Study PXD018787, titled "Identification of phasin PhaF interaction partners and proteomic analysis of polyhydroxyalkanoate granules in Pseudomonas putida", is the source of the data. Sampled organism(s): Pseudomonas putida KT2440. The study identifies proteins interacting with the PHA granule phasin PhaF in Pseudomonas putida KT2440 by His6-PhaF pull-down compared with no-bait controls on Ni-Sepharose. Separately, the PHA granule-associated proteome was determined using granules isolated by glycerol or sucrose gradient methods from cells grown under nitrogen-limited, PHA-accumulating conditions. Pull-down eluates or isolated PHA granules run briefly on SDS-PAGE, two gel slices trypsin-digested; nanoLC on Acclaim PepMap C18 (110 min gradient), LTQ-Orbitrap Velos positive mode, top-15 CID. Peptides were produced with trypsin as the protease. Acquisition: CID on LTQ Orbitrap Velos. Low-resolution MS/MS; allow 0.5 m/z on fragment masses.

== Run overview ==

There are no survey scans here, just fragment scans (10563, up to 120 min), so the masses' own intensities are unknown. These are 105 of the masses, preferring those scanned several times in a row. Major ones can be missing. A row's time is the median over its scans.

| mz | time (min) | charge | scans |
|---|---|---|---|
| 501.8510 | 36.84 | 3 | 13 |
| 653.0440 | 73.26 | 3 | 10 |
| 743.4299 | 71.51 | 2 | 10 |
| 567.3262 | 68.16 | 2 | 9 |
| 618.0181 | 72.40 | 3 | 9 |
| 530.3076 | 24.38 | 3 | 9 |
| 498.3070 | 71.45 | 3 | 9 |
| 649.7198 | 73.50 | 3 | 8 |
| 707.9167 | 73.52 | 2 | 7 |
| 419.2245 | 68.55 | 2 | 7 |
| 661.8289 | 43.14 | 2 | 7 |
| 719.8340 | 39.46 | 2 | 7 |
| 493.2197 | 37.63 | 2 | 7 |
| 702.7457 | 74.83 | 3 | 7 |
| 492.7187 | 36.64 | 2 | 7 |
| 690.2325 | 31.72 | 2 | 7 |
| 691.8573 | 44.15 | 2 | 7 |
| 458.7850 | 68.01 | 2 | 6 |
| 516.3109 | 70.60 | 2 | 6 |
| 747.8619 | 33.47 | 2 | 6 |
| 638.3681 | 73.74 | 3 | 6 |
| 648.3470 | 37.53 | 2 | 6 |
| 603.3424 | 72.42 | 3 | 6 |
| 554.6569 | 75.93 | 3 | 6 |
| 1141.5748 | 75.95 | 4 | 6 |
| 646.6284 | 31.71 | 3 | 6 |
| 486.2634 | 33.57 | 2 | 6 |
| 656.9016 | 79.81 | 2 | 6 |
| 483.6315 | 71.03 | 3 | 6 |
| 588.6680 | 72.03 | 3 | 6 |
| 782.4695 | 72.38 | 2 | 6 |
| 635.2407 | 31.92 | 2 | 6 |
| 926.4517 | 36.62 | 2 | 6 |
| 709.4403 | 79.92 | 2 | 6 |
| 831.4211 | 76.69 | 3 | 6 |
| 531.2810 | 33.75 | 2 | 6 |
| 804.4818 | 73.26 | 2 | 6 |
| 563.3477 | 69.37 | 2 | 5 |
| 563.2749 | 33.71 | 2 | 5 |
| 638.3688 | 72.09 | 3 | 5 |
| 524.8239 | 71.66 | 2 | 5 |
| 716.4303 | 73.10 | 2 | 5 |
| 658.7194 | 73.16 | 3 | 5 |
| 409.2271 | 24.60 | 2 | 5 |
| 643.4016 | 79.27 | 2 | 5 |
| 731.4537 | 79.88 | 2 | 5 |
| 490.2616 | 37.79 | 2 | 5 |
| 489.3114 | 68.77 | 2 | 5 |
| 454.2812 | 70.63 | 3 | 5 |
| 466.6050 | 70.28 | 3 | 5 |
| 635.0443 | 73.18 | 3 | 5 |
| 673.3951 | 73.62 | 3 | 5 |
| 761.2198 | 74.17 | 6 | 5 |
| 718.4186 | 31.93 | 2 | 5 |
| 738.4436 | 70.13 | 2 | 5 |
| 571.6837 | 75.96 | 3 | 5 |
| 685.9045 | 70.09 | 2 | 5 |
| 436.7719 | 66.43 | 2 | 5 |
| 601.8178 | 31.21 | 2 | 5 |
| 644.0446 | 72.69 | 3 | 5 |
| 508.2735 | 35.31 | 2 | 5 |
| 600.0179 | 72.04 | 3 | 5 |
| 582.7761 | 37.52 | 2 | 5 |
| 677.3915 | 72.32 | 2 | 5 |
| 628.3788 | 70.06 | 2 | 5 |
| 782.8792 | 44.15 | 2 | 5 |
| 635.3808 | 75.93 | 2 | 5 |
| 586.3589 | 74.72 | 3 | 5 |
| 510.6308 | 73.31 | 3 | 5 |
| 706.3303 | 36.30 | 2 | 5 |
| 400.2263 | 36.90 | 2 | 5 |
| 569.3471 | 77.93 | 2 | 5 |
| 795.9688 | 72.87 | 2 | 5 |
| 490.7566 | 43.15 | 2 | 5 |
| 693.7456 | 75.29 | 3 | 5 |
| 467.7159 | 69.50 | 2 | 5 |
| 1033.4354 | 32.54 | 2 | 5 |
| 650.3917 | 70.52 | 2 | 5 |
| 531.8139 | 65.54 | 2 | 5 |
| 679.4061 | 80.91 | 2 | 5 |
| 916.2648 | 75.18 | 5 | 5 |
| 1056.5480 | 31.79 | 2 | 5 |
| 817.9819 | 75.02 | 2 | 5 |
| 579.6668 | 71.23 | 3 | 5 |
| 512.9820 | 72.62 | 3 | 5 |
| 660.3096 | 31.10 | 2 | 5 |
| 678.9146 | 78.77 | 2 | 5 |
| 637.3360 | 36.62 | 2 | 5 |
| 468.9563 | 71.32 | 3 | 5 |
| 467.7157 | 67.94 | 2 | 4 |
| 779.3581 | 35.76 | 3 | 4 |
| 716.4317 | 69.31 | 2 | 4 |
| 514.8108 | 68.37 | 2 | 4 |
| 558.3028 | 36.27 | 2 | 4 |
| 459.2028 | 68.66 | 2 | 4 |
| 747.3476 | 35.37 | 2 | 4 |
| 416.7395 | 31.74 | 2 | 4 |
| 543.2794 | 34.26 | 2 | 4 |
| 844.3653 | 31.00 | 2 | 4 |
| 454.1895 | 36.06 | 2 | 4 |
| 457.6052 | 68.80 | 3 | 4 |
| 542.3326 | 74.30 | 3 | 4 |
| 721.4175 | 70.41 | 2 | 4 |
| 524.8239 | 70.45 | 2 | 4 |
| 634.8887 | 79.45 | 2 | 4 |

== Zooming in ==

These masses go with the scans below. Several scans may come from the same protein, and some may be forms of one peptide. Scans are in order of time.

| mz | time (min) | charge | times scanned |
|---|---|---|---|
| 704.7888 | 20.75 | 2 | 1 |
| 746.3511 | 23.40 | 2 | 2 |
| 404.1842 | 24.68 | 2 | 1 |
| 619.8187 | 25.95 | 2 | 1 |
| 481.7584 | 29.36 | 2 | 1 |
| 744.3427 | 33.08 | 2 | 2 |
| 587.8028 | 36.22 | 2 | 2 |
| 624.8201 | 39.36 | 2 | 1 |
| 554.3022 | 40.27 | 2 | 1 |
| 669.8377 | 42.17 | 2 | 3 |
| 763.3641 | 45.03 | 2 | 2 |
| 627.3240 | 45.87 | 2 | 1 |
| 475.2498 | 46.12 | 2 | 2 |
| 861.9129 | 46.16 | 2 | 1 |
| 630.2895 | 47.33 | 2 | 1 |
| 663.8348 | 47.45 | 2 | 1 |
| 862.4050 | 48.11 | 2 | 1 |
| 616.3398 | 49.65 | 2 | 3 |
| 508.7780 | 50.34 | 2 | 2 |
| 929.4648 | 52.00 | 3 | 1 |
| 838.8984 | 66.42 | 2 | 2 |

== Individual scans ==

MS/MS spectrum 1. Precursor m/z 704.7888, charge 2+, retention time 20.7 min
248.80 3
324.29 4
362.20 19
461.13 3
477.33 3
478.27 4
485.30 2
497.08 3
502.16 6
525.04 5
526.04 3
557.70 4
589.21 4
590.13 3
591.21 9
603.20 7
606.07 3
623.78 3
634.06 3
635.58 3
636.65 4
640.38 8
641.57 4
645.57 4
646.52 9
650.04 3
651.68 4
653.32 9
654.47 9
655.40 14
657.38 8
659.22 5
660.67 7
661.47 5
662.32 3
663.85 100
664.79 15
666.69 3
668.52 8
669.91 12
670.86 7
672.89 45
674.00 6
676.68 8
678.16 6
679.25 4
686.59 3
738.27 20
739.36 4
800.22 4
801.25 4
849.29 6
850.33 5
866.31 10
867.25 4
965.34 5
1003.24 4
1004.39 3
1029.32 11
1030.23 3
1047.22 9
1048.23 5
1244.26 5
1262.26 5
Explained peaks: y4 = 362.20, y6 = 591.21, y7 = 738.27, y8 = 866.31, y9 2+ = 502.16, b8 = 1047.22, y8-NH3 = 849.29, b4-H2O = 525.04, b6-H2O = 800.22, b8-H2O = 1029.32, y7 isotope = 739.36, y8 isotope = 867.25, b8 isotope = 1048.23
Candidates:
1. EM(+15.99)EHQFNDSGAK	99%

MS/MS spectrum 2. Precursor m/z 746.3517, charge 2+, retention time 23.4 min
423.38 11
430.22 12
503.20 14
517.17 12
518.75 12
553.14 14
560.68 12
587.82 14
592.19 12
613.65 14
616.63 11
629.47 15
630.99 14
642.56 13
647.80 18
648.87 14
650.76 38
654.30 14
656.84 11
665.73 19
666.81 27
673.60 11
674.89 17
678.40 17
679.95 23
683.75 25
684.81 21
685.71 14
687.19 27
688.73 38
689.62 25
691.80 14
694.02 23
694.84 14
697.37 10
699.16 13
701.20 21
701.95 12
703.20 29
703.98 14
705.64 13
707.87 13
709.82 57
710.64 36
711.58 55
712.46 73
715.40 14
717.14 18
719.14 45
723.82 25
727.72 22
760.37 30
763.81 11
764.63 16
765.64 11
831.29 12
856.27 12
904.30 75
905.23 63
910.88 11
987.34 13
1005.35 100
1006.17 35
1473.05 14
Explained peaks: y4 = 503.20, y6 = 760.37, y8 = 904.30, y9 = 1005.35, y13 2+ = 688.73, y9-H2O = 987.34, y9 isotope = 1006.17
Candidates:
1. DGSNITGSEQEAKR	99%

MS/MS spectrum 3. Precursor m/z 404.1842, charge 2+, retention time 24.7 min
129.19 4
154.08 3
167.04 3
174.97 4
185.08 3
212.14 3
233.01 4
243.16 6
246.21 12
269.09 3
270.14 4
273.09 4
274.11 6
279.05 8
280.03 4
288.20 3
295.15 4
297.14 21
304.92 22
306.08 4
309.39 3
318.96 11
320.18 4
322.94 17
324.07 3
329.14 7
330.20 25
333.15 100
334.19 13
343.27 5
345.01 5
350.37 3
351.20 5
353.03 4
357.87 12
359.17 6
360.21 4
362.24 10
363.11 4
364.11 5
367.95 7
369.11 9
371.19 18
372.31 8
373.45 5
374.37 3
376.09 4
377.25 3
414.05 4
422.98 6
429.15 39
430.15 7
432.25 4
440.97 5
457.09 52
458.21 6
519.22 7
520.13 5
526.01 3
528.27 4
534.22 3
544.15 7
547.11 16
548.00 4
Explained peaks: y2 = 246.21, y3 = 333.15, y4 = 432.25, y5 = 547.11, b3 = 376.09, b4-H2O = 457.09, b5-H2O = 544.15, b4-H2O isotope = 458.21, y5 isotope = 548.00
Candidates:
1. EMDVSAR	98%

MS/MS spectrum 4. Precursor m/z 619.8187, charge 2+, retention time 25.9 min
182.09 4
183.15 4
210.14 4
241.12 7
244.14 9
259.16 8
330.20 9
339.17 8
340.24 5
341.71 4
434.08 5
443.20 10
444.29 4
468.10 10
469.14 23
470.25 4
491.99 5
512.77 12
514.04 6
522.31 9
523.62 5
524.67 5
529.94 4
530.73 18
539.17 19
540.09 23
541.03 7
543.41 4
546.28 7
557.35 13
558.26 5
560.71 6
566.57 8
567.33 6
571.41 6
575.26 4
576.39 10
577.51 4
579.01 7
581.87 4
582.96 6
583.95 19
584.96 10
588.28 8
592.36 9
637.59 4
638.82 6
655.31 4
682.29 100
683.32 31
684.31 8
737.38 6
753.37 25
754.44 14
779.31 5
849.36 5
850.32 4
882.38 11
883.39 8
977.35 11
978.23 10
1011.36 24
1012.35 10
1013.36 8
Explained peaks: y2 = 244.14, y4 = 443.20, y7 = 682.29, y7 2+ = 341.71, y8 = 753.37, y9 = 882.38, y10 = 1011.36, b5 = 557.35, b2-H2O = 210.14, b3-H2O = 339.17, b4-H2O = 468.10, b4-NH3 = 469.14, b5-H2O = 539.17, b5-NH3 = 540.09, b8-NH3 = 779.31, b9-H2O = 849.36, b10-H2O = 977.35, y4 isotope = 444.29, b4-NH3 isotope = 470.25, b5-NH3 isotope = 541.03, b5 isotope = 558.26, y7 isotope = 683.32, y8 isotope = 754.44, y10 isotope = 1012.35
Candidates:
1. QVEEAPAAAQPK	99%

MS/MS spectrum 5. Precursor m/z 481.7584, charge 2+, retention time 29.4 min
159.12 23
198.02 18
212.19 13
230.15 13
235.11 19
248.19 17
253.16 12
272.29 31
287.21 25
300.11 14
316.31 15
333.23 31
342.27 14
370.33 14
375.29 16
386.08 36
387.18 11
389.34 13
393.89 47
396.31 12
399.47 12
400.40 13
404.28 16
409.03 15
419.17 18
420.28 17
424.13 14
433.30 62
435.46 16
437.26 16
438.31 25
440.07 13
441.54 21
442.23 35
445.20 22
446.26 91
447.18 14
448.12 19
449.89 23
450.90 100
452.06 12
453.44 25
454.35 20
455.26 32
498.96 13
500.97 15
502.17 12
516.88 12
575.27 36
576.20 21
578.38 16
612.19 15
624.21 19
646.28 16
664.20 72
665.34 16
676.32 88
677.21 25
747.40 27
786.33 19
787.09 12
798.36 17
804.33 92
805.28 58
Explained peaks: y3 = 333.23, y4 = 446.26, y5 = 575.27, y6 = 676.32, y7 = 747.40, y8 = 804.33, y9 2+ = 453.44, b2 = 159.12, b4 = 287.21, b3-H2O = 198.02, b9-H2O = 798.36, y4 isotope = 447.18, y6 isotope = 677.21, y8 isotope = 805.28
Candidates:
1. GTGATELSVK	99%

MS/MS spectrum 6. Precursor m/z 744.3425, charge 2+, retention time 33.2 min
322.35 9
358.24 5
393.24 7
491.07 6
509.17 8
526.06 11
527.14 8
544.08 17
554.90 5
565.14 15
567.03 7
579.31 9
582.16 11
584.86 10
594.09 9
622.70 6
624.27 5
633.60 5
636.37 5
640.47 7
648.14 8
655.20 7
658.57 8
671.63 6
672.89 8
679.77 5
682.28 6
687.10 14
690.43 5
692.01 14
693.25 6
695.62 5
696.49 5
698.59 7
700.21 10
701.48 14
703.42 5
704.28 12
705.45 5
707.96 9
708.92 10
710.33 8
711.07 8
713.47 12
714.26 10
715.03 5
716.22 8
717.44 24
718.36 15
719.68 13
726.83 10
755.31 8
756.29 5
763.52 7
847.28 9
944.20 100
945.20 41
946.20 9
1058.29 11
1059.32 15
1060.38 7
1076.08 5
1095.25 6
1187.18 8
Explained peaks: y3 = 393.24, y5 = 579.31, y8 = 847.28, y9 = 944.20, y10 = 1058.29, y13 2+ = 708.92, b5 = 544.08, b7 = 755.31, b11 = 1095.25, y7-NH3 = 716.22, b5-H2O = 526.06, b6-NH3 = 624.27, y9 isotope = 945.20
Candidates:
1. ATEQNPNPGGEAFR	99%

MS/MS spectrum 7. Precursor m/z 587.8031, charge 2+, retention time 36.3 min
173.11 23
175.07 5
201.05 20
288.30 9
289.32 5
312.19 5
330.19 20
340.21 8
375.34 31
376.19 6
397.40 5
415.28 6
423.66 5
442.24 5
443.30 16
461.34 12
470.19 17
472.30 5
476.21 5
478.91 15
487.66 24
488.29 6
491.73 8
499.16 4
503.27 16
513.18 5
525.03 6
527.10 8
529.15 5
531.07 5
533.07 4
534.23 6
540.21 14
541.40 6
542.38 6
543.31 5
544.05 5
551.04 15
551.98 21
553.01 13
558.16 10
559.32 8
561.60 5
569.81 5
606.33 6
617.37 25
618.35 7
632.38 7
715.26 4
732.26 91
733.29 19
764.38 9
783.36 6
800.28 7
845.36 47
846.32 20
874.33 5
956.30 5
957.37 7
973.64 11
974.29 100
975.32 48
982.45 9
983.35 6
Explained peaks: y1 = 175.07, y2 = 288.30, y3 = 375.34, y4 = 503.27, y5 = 617.37, y6 = 732.26, y7 = 845.36, y8 = 974.29, y8 2+ = 487.66, b2 = 201.05, b3 = 330.19, b4 = 443.30, b5 = 558.16, b7 = 800.28, y6-NH3 = 715.26, y8-NH3 = 957.37, y8-H2O 2+ = 478.91, b3-H2O = 312.19, b5-H2O = 540.21, b7-NH3 = 783.36, b9-H2O = 982.45, a2 = 173.11, a4 = 415.28, y3 isotope = 376.19, b5-H2O isotope = 541.40, y5 isotope = 618.35, y6 isotope = 733.29, y7 isotope = 846.32, y8 isotope = 975.32
Candidates:
1. TVELDNQSIR	99%

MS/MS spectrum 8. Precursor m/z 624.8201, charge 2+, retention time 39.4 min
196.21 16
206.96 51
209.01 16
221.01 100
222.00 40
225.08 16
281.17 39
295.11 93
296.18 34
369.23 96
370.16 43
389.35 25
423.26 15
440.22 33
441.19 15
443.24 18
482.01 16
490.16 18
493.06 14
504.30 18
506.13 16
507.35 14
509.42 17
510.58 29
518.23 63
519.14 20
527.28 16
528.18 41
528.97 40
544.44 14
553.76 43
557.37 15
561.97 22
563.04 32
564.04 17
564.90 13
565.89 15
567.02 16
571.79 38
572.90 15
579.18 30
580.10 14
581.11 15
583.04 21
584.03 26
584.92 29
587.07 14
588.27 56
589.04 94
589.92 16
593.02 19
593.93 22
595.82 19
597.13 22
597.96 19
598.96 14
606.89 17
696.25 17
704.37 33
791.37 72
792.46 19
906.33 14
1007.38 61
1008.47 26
Explained peaks: y3 = 389.35, y4 = 518.23, y6 = 704.37, y7 = 791.37, y8 = 906.33, y9 = 1007.38, y9 2+ = 504.30, b2-NH3 = 225.08, b4-H2O = 440.22, b5-H2O = 527.28, y4 isotope = 519.14, y7 isotope = 792.46, y9 isotope = 1008.47
Candidates:
1. QLTDSSVELTR	95%

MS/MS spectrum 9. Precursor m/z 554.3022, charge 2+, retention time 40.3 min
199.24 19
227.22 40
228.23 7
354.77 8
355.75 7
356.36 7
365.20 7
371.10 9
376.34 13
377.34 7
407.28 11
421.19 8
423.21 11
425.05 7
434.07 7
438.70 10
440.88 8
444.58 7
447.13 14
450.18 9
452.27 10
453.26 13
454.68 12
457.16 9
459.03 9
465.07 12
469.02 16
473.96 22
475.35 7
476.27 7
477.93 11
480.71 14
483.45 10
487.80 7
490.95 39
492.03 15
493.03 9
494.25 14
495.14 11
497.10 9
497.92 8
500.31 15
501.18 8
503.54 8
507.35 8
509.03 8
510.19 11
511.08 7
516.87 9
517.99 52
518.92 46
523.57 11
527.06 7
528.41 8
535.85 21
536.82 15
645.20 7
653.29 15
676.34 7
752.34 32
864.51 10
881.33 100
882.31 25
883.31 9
Explained peaks: y4 = 376.34, y6 = 653.29, y7 = 752.34, y8 = 881.33, b2 = 227.22, b3 = 356.36, a2 = 199.24, y8 isotope = 882.31
Candidates:
1. ILEVNYTAGK	98%

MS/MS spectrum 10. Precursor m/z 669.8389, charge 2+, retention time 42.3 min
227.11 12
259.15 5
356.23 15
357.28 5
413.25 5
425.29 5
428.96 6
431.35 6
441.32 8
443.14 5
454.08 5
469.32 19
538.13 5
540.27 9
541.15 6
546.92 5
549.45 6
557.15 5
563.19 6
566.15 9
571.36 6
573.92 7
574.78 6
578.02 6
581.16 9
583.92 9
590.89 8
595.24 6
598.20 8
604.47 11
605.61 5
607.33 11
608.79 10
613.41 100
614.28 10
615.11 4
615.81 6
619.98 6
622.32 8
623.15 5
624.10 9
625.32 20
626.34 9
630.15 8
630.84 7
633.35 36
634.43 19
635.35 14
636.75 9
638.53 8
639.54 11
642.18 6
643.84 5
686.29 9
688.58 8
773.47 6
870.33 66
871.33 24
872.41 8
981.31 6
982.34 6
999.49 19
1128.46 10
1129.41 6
Explained peaks: y6 = 686.29, y7 = 773.47, y8 = 870.33, y9 = 999.49, y10 = 1128.46, y11 2+ = 613.41, b4 = 469.32, b5 = 566.15, y4-NH3 = 443.14, y5-H2O = 571.36, y9-H2O = 981.31, y9-NH3 = 982.34, y11-H2O 2+ = 604.47, a5 = 538.13, a6 = 625.32, y8 isotope = 871.33, y10 isotope = 1129.41
Candidates:
1. IPEEPSPEELAK	99%

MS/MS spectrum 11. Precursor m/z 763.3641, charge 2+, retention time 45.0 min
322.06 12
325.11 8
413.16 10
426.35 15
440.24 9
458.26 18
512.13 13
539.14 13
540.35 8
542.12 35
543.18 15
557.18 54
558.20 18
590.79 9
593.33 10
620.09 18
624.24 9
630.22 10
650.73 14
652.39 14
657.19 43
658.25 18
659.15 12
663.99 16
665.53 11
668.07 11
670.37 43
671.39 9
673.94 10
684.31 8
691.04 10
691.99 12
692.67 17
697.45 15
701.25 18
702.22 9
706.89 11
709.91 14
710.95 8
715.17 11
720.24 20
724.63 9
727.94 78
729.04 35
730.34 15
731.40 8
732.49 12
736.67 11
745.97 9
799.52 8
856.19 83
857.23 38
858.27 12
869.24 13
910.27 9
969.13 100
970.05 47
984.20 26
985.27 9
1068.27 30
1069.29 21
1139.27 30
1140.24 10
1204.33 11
Explained peaks: y2 = 322.06, y4 = 542.12, y5 = 657.19, y6 = 727.94, y7 = 856.19, y8 = 969.13, y9 = 1068.27, y10 = 1139.27, y12 2+ = 684.31, b5 = 458.26, b6 = 557.18, b7 = 670.37, b9 = 869.24, b10 = 984.20, b12 = 1204.33, b6-H2O = 539.14, y4 isotope = 543.18, b6 isotope = 558.20, y5 isotope = 658.25, b7 isotope = 671.39, y6 isotope = 729.04, y7 isotope = 857.23, y8 isotope = 970.05, b10 isotope = 985.27, y9 isotope = 1069.29, y10 isotope = 1140.24
Candidates:
1. TGDIAVIQADGYM(+15.99)R	99%

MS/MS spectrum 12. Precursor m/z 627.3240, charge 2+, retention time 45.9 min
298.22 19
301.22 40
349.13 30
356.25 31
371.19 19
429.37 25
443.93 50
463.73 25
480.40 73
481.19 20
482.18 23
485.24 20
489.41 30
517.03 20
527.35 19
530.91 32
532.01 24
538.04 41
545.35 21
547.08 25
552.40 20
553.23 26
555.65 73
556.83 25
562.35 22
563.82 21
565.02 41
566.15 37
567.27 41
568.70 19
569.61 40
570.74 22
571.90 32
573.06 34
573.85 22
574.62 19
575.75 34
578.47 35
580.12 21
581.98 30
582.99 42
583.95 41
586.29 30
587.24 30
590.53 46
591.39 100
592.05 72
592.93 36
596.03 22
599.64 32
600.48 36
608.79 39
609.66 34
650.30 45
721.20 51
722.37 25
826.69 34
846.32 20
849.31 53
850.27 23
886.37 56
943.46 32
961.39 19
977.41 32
Explained peaks: y5 = 650.30, y6 = 721.20, y7 = 849.31, y8 = 977.41, y8 2+ = 489.41, y3-H2O = 371.19, y4-H2O = 485.24, y6 isotope = 722.37, y7 isotope = 850.27
Candidates:
1. IYQQAFNELK	90%

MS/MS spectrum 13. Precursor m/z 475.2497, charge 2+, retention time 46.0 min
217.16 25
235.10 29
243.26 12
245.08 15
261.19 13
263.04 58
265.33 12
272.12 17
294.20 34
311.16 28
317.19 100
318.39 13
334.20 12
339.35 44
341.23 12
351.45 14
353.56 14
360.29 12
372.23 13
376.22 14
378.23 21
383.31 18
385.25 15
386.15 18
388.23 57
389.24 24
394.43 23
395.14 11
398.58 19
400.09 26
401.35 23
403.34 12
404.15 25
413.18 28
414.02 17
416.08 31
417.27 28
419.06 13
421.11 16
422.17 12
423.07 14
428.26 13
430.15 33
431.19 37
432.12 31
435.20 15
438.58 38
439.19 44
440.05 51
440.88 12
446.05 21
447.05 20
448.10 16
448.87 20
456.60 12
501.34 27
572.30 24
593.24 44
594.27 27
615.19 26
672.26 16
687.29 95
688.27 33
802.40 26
Explained peaks: y3 = 317.19, y4 = 388.23, y5 = 501.34, y6 = 572.30, y7 = 687.29, y8 = 802.40, b2 = 263.04, b3 = 378.23, b2-H2O = 245.08, a2 = 235.10, y7 isotope = 688.27
Candidates:
1. FN(+0.98)DALALGK	98%

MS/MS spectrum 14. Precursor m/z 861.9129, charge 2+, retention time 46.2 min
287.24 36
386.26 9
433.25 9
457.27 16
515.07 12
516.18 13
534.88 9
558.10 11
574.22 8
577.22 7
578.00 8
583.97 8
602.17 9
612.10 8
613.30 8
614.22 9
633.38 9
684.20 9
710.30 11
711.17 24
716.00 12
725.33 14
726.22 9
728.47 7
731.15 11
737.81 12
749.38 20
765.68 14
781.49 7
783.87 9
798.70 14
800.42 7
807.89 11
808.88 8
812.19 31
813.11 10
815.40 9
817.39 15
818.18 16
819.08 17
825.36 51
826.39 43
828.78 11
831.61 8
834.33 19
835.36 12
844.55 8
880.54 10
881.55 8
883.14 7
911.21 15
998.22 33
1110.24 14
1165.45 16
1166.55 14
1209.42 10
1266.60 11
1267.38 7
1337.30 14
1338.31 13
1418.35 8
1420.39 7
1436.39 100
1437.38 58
Explained peaks: y3 = 287.24, y4 = 386.26, y5 = 515.07, y7 = 725.33, y8 = 812.19, y11 = 1165.45, y12 = 1266.60, b4 = 457.27, b5 = 558.10, b8 = 911.21, b9 = 998.22, b12 = 1337.30, b13 = 1436.39, a8 = 883.14, y8 isotope = 813.11, y11 isotope = 1166.55, b12 isotope = 1338.31, b13 isotope = 1437.38
Candidates:
1. QQAETPQQSPLEVPGN	90%

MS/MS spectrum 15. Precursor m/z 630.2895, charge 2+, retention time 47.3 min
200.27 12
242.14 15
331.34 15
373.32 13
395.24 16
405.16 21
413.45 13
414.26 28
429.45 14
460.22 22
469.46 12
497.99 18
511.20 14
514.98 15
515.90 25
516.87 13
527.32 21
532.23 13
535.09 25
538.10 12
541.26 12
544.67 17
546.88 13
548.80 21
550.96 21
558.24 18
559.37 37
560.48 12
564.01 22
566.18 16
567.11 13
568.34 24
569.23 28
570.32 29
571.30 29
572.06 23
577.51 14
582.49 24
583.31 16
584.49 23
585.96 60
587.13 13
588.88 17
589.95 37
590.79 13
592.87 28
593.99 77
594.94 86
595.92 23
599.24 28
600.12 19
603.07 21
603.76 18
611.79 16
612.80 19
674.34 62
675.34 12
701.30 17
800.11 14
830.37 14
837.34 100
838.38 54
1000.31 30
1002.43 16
Explained peaks: y4 = 460.22, y5 = 559.37, y6 = 674.34, y7 = 837.34, b6 = 701.30, b9 = 1000.31, y5-H2O = 541.26, b4-H2O = 405.16, y5 isotope = 560.48, y6 isotope = 675.34, y7 isotope = 838.38
Candidates:
1. DGSYYDVEAIK	99%

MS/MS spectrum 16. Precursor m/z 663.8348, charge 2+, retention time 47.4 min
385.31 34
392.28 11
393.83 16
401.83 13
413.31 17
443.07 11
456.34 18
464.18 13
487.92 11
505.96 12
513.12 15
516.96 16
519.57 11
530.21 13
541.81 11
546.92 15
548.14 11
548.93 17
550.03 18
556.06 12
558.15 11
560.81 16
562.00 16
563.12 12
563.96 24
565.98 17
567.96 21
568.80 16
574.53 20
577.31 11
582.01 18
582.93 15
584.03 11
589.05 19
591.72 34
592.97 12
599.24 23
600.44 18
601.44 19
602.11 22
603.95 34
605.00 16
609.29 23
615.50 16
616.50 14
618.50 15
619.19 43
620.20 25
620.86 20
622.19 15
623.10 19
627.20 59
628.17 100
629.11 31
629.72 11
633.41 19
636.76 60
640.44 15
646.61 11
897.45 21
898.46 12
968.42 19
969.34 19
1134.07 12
Explained peaks: y3 = 385.31, y4 = 456.34, y5 = 619.19, y7 = 897.45, y8 = 968.42, y7 isotope = 898.46
Candidates:
1. TASVADYYAPIR	90%

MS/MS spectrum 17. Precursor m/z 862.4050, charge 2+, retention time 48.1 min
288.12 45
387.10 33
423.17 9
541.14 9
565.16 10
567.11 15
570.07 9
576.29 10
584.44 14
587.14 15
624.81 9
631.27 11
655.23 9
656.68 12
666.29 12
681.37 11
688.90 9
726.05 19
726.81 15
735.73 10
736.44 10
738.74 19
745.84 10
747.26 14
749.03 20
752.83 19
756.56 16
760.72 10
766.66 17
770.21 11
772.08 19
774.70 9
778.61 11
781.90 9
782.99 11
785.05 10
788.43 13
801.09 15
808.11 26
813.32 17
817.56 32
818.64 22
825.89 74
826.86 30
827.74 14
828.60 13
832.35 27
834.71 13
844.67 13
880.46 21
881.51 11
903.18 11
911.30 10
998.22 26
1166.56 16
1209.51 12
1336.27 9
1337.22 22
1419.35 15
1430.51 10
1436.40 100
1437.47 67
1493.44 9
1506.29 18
Against scan 14, this peptide measures about 0.98 Da heavier. Recurring here: that scan's b8, b9 and b13.
Explained peaks: y3 = 288.12, y4 = 387.10, y7 = 726.05, y8 = 813.32, y11 = 1166.56, b6 = 655.23, b8 = 911.30, b9 = 998.22, b13 = 1436.40, b5-NH3 = 541.14, b13 isotope = 1437.47
Candidates:
1. QQAETPQQSPLEVPGN(+0.98)	60%

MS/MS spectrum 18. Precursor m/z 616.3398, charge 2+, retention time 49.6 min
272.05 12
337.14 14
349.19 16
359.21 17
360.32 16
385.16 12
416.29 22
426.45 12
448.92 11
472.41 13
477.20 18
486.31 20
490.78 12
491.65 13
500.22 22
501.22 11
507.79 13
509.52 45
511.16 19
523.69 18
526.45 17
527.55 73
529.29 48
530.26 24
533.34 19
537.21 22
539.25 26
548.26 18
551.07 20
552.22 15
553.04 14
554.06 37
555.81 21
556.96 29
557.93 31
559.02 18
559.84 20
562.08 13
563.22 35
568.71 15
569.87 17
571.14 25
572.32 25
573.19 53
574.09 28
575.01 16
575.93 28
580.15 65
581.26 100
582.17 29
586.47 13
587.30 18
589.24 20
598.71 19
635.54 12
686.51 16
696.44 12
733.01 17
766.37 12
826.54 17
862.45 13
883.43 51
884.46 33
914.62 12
Explained peaks: y3 = 416.29, y4 = 529.29, y7 = 826.54, y8 = 883.43, b3 = 349.19, b6-NH3 = 587.30, y8 isotope = 884.46
Candidates:
1. NAYGPTVLQLR	90%

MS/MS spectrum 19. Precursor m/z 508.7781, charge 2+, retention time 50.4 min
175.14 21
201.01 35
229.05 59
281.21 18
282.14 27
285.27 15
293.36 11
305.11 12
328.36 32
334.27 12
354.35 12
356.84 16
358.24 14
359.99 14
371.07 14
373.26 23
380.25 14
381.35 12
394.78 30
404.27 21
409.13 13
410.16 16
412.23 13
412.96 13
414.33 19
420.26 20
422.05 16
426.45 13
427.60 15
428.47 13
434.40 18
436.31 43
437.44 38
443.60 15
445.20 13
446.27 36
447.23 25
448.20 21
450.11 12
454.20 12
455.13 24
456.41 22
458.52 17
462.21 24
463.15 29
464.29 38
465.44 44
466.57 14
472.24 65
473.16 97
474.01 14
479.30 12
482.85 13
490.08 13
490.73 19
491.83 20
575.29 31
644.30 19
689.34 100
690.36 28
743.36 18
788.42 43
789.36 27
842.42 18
Explained peaks: y1 = 175.14, y3 = 373.26, y5 = 575.29, y6 = 689.34, y7 = 788.42, y7 2+ = 394.78, b2 = 229.05, b3 = 328.36, b6 = 644.30, b7 = 743.36, b8 = 842.42, a2 = 201.01, y6 isotope = 690.36, y7 isotope = 789.36
Candidates:
1. DLVNAMVVR	99%

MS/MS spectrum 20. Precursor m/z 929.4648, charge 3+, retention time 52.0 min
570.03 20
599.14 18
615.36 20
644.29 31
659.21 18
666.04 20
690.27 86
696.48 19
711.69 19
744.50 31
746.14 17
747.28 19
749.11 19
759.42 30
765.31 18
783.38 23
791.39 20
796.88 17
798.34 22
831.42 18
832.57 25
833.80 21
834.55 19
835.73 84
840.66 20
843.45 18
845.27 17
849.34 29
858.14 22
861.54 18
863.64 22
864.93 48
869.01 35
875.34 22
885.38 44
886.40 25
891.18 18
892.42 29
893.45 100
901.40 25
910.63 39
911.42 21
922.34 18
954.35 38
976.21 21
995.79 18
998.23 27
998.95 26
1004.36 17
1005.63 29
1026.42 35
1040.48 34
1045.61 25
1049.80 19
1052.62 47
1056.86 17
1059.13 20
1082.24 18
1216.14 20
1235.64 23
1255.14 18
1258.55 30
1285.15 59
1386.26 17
Explained peaks: y8 = 690.27, y9 = 791.39, y10 = 954.35, y20 2+ = 995.79, y21 2+ = 1052.62, b14 2+ = 711.69, b25 2+ = 1235.64, b26 2+ = 1285.15, y7-H2O = 615.36
Candidates:
1. GQPVTEANPQANDVAVLQYTGGTTGVAK	60%

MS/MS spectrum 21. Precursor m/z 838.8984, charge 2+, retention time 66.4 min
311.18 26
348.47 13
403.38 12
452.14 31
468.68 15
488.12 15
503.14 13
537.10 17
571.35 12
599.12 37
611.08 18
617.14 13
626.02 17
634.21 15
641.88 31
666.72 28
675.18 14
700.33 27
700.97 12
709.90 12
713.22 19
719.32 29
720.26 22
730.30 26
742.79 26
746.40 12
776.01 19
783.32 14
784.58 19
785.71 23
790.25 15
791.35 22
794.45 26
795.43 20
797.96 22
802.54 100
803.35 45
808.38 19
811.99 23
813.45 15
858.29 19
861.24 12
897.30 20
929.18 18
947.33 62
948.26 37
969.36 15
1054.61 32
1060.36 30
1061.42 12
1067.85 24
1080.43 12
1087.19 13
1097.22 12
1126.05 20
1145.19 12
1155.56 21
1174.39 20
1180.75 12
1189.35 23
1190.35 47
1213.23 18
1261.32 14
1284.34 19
Explained peaks: y4 = 503.14, y6 = 719.32, y8 = 947.33, y9 = 1060.36, y10 = 1189.35, b5 = 488.12, b6 = 617.14, b7 = 730.30, b11 = 1174.39, b6-H2O = 599.12, y8 isotope = 948.26, y9 isotope = 1061.42
Candidates:
1. EDATAEILDSEGWLK	90%

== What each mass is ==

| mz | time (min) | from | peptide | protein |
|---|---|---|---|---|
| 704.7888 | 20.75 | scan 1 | EM(+15.99)EHQFNDSGAK | fadD-I |
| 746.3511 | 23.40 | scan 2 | DGSNITGSEQEAKR | lptE |
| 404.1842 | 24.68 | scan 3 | EMDVSAR | lptE |
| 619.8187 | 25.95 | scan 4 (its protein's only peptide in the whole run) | QVEEAPAAAQPK | Transporter (Q88IZ6) (rests on one peptide) |
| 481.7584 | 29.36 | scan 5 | GTGATELSVK | lptE |
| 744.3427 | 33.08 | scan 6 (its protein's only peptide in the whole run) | ATEQNPNPGGEAFR | Uncharacterized protein (Q88GV6) (rests on one peptide) |
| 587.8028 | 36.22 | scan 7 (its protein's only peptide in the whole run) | TVELDNQSIR | phaB (rests on one peptide) |
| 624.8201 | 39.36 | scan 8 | QLTDSSVELTR | mcpQ |
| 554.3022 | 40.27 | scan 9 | ILEVNYTAGK | Uncharacterized protein (Q88GM2) |
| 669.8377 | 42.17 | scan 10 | IPEEPSPEELAK | fdoG |
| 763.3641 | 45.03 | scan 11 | TGDIAVIQADGYM(+15.99)R | fadD-I |
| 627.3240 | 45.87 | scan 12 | IYQQAFNELK | mcpQ |
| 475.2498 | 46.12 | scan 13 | FN(+0.98)DALALGK | fadD-I |
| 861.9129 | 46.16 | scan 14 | QQAETPQQSPLEVPGN | lptE |
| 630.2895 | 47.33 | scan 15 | DGSYYDVEAIK | Lipoprotein (A0A140FWR3) |
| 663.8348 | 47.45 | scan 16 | TASVADYYAPIR | fdoG |
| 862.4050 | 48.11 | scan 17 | QQAETPQQSPLEVPGN(+0.98) (uncertain) | lptE, if the peptide is right |
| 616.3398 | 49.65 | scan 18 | NAYGPTVLQLR | lptE |
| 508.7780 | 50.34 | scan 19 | DLVNAMVVR | lptE |
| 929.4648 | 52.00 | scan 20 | GQPVTEANPQANDVAVLQYTGGTTGVAK (uncertain) | fadD-I, if the peptide is right |
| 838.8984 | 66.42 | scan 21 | EDATAEILDSEGWLK | fadD-I |

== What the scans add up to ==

- Scans 1, 11, 13 and 21: 4 peptides of Long-chain-fatty-acid--CoA ligase (fadD-I, Q88EB7). These scans cover residues 113-124, 187-195 and 422-450 of its 565 residues. Scan 20 may belong here too.
- Scans 2, 3, 5, 14, 18 and 19: 6 peptides of LPS-assembly lipoprotein LptE (lptE, Q88DN0). These scans cover residues 24-51, 124-137, 145-153 and 186-201 of its 201 residues. Scan 17 may belong here too.
- Scans 8 and 12: 2 peptides of Methyl-accepting chemotaxis protein McpQ (mcpQ, Q88D09). These scans cover residues 118-127 and 547-557 of its 638 residues.
- Scans 10 and 16: 2 peptides of Formate dehydrogenase-O major subunit (fdoG, A0A140FVZ1). These scans cover residues 266-277 and 687-698 of its 1022 residues.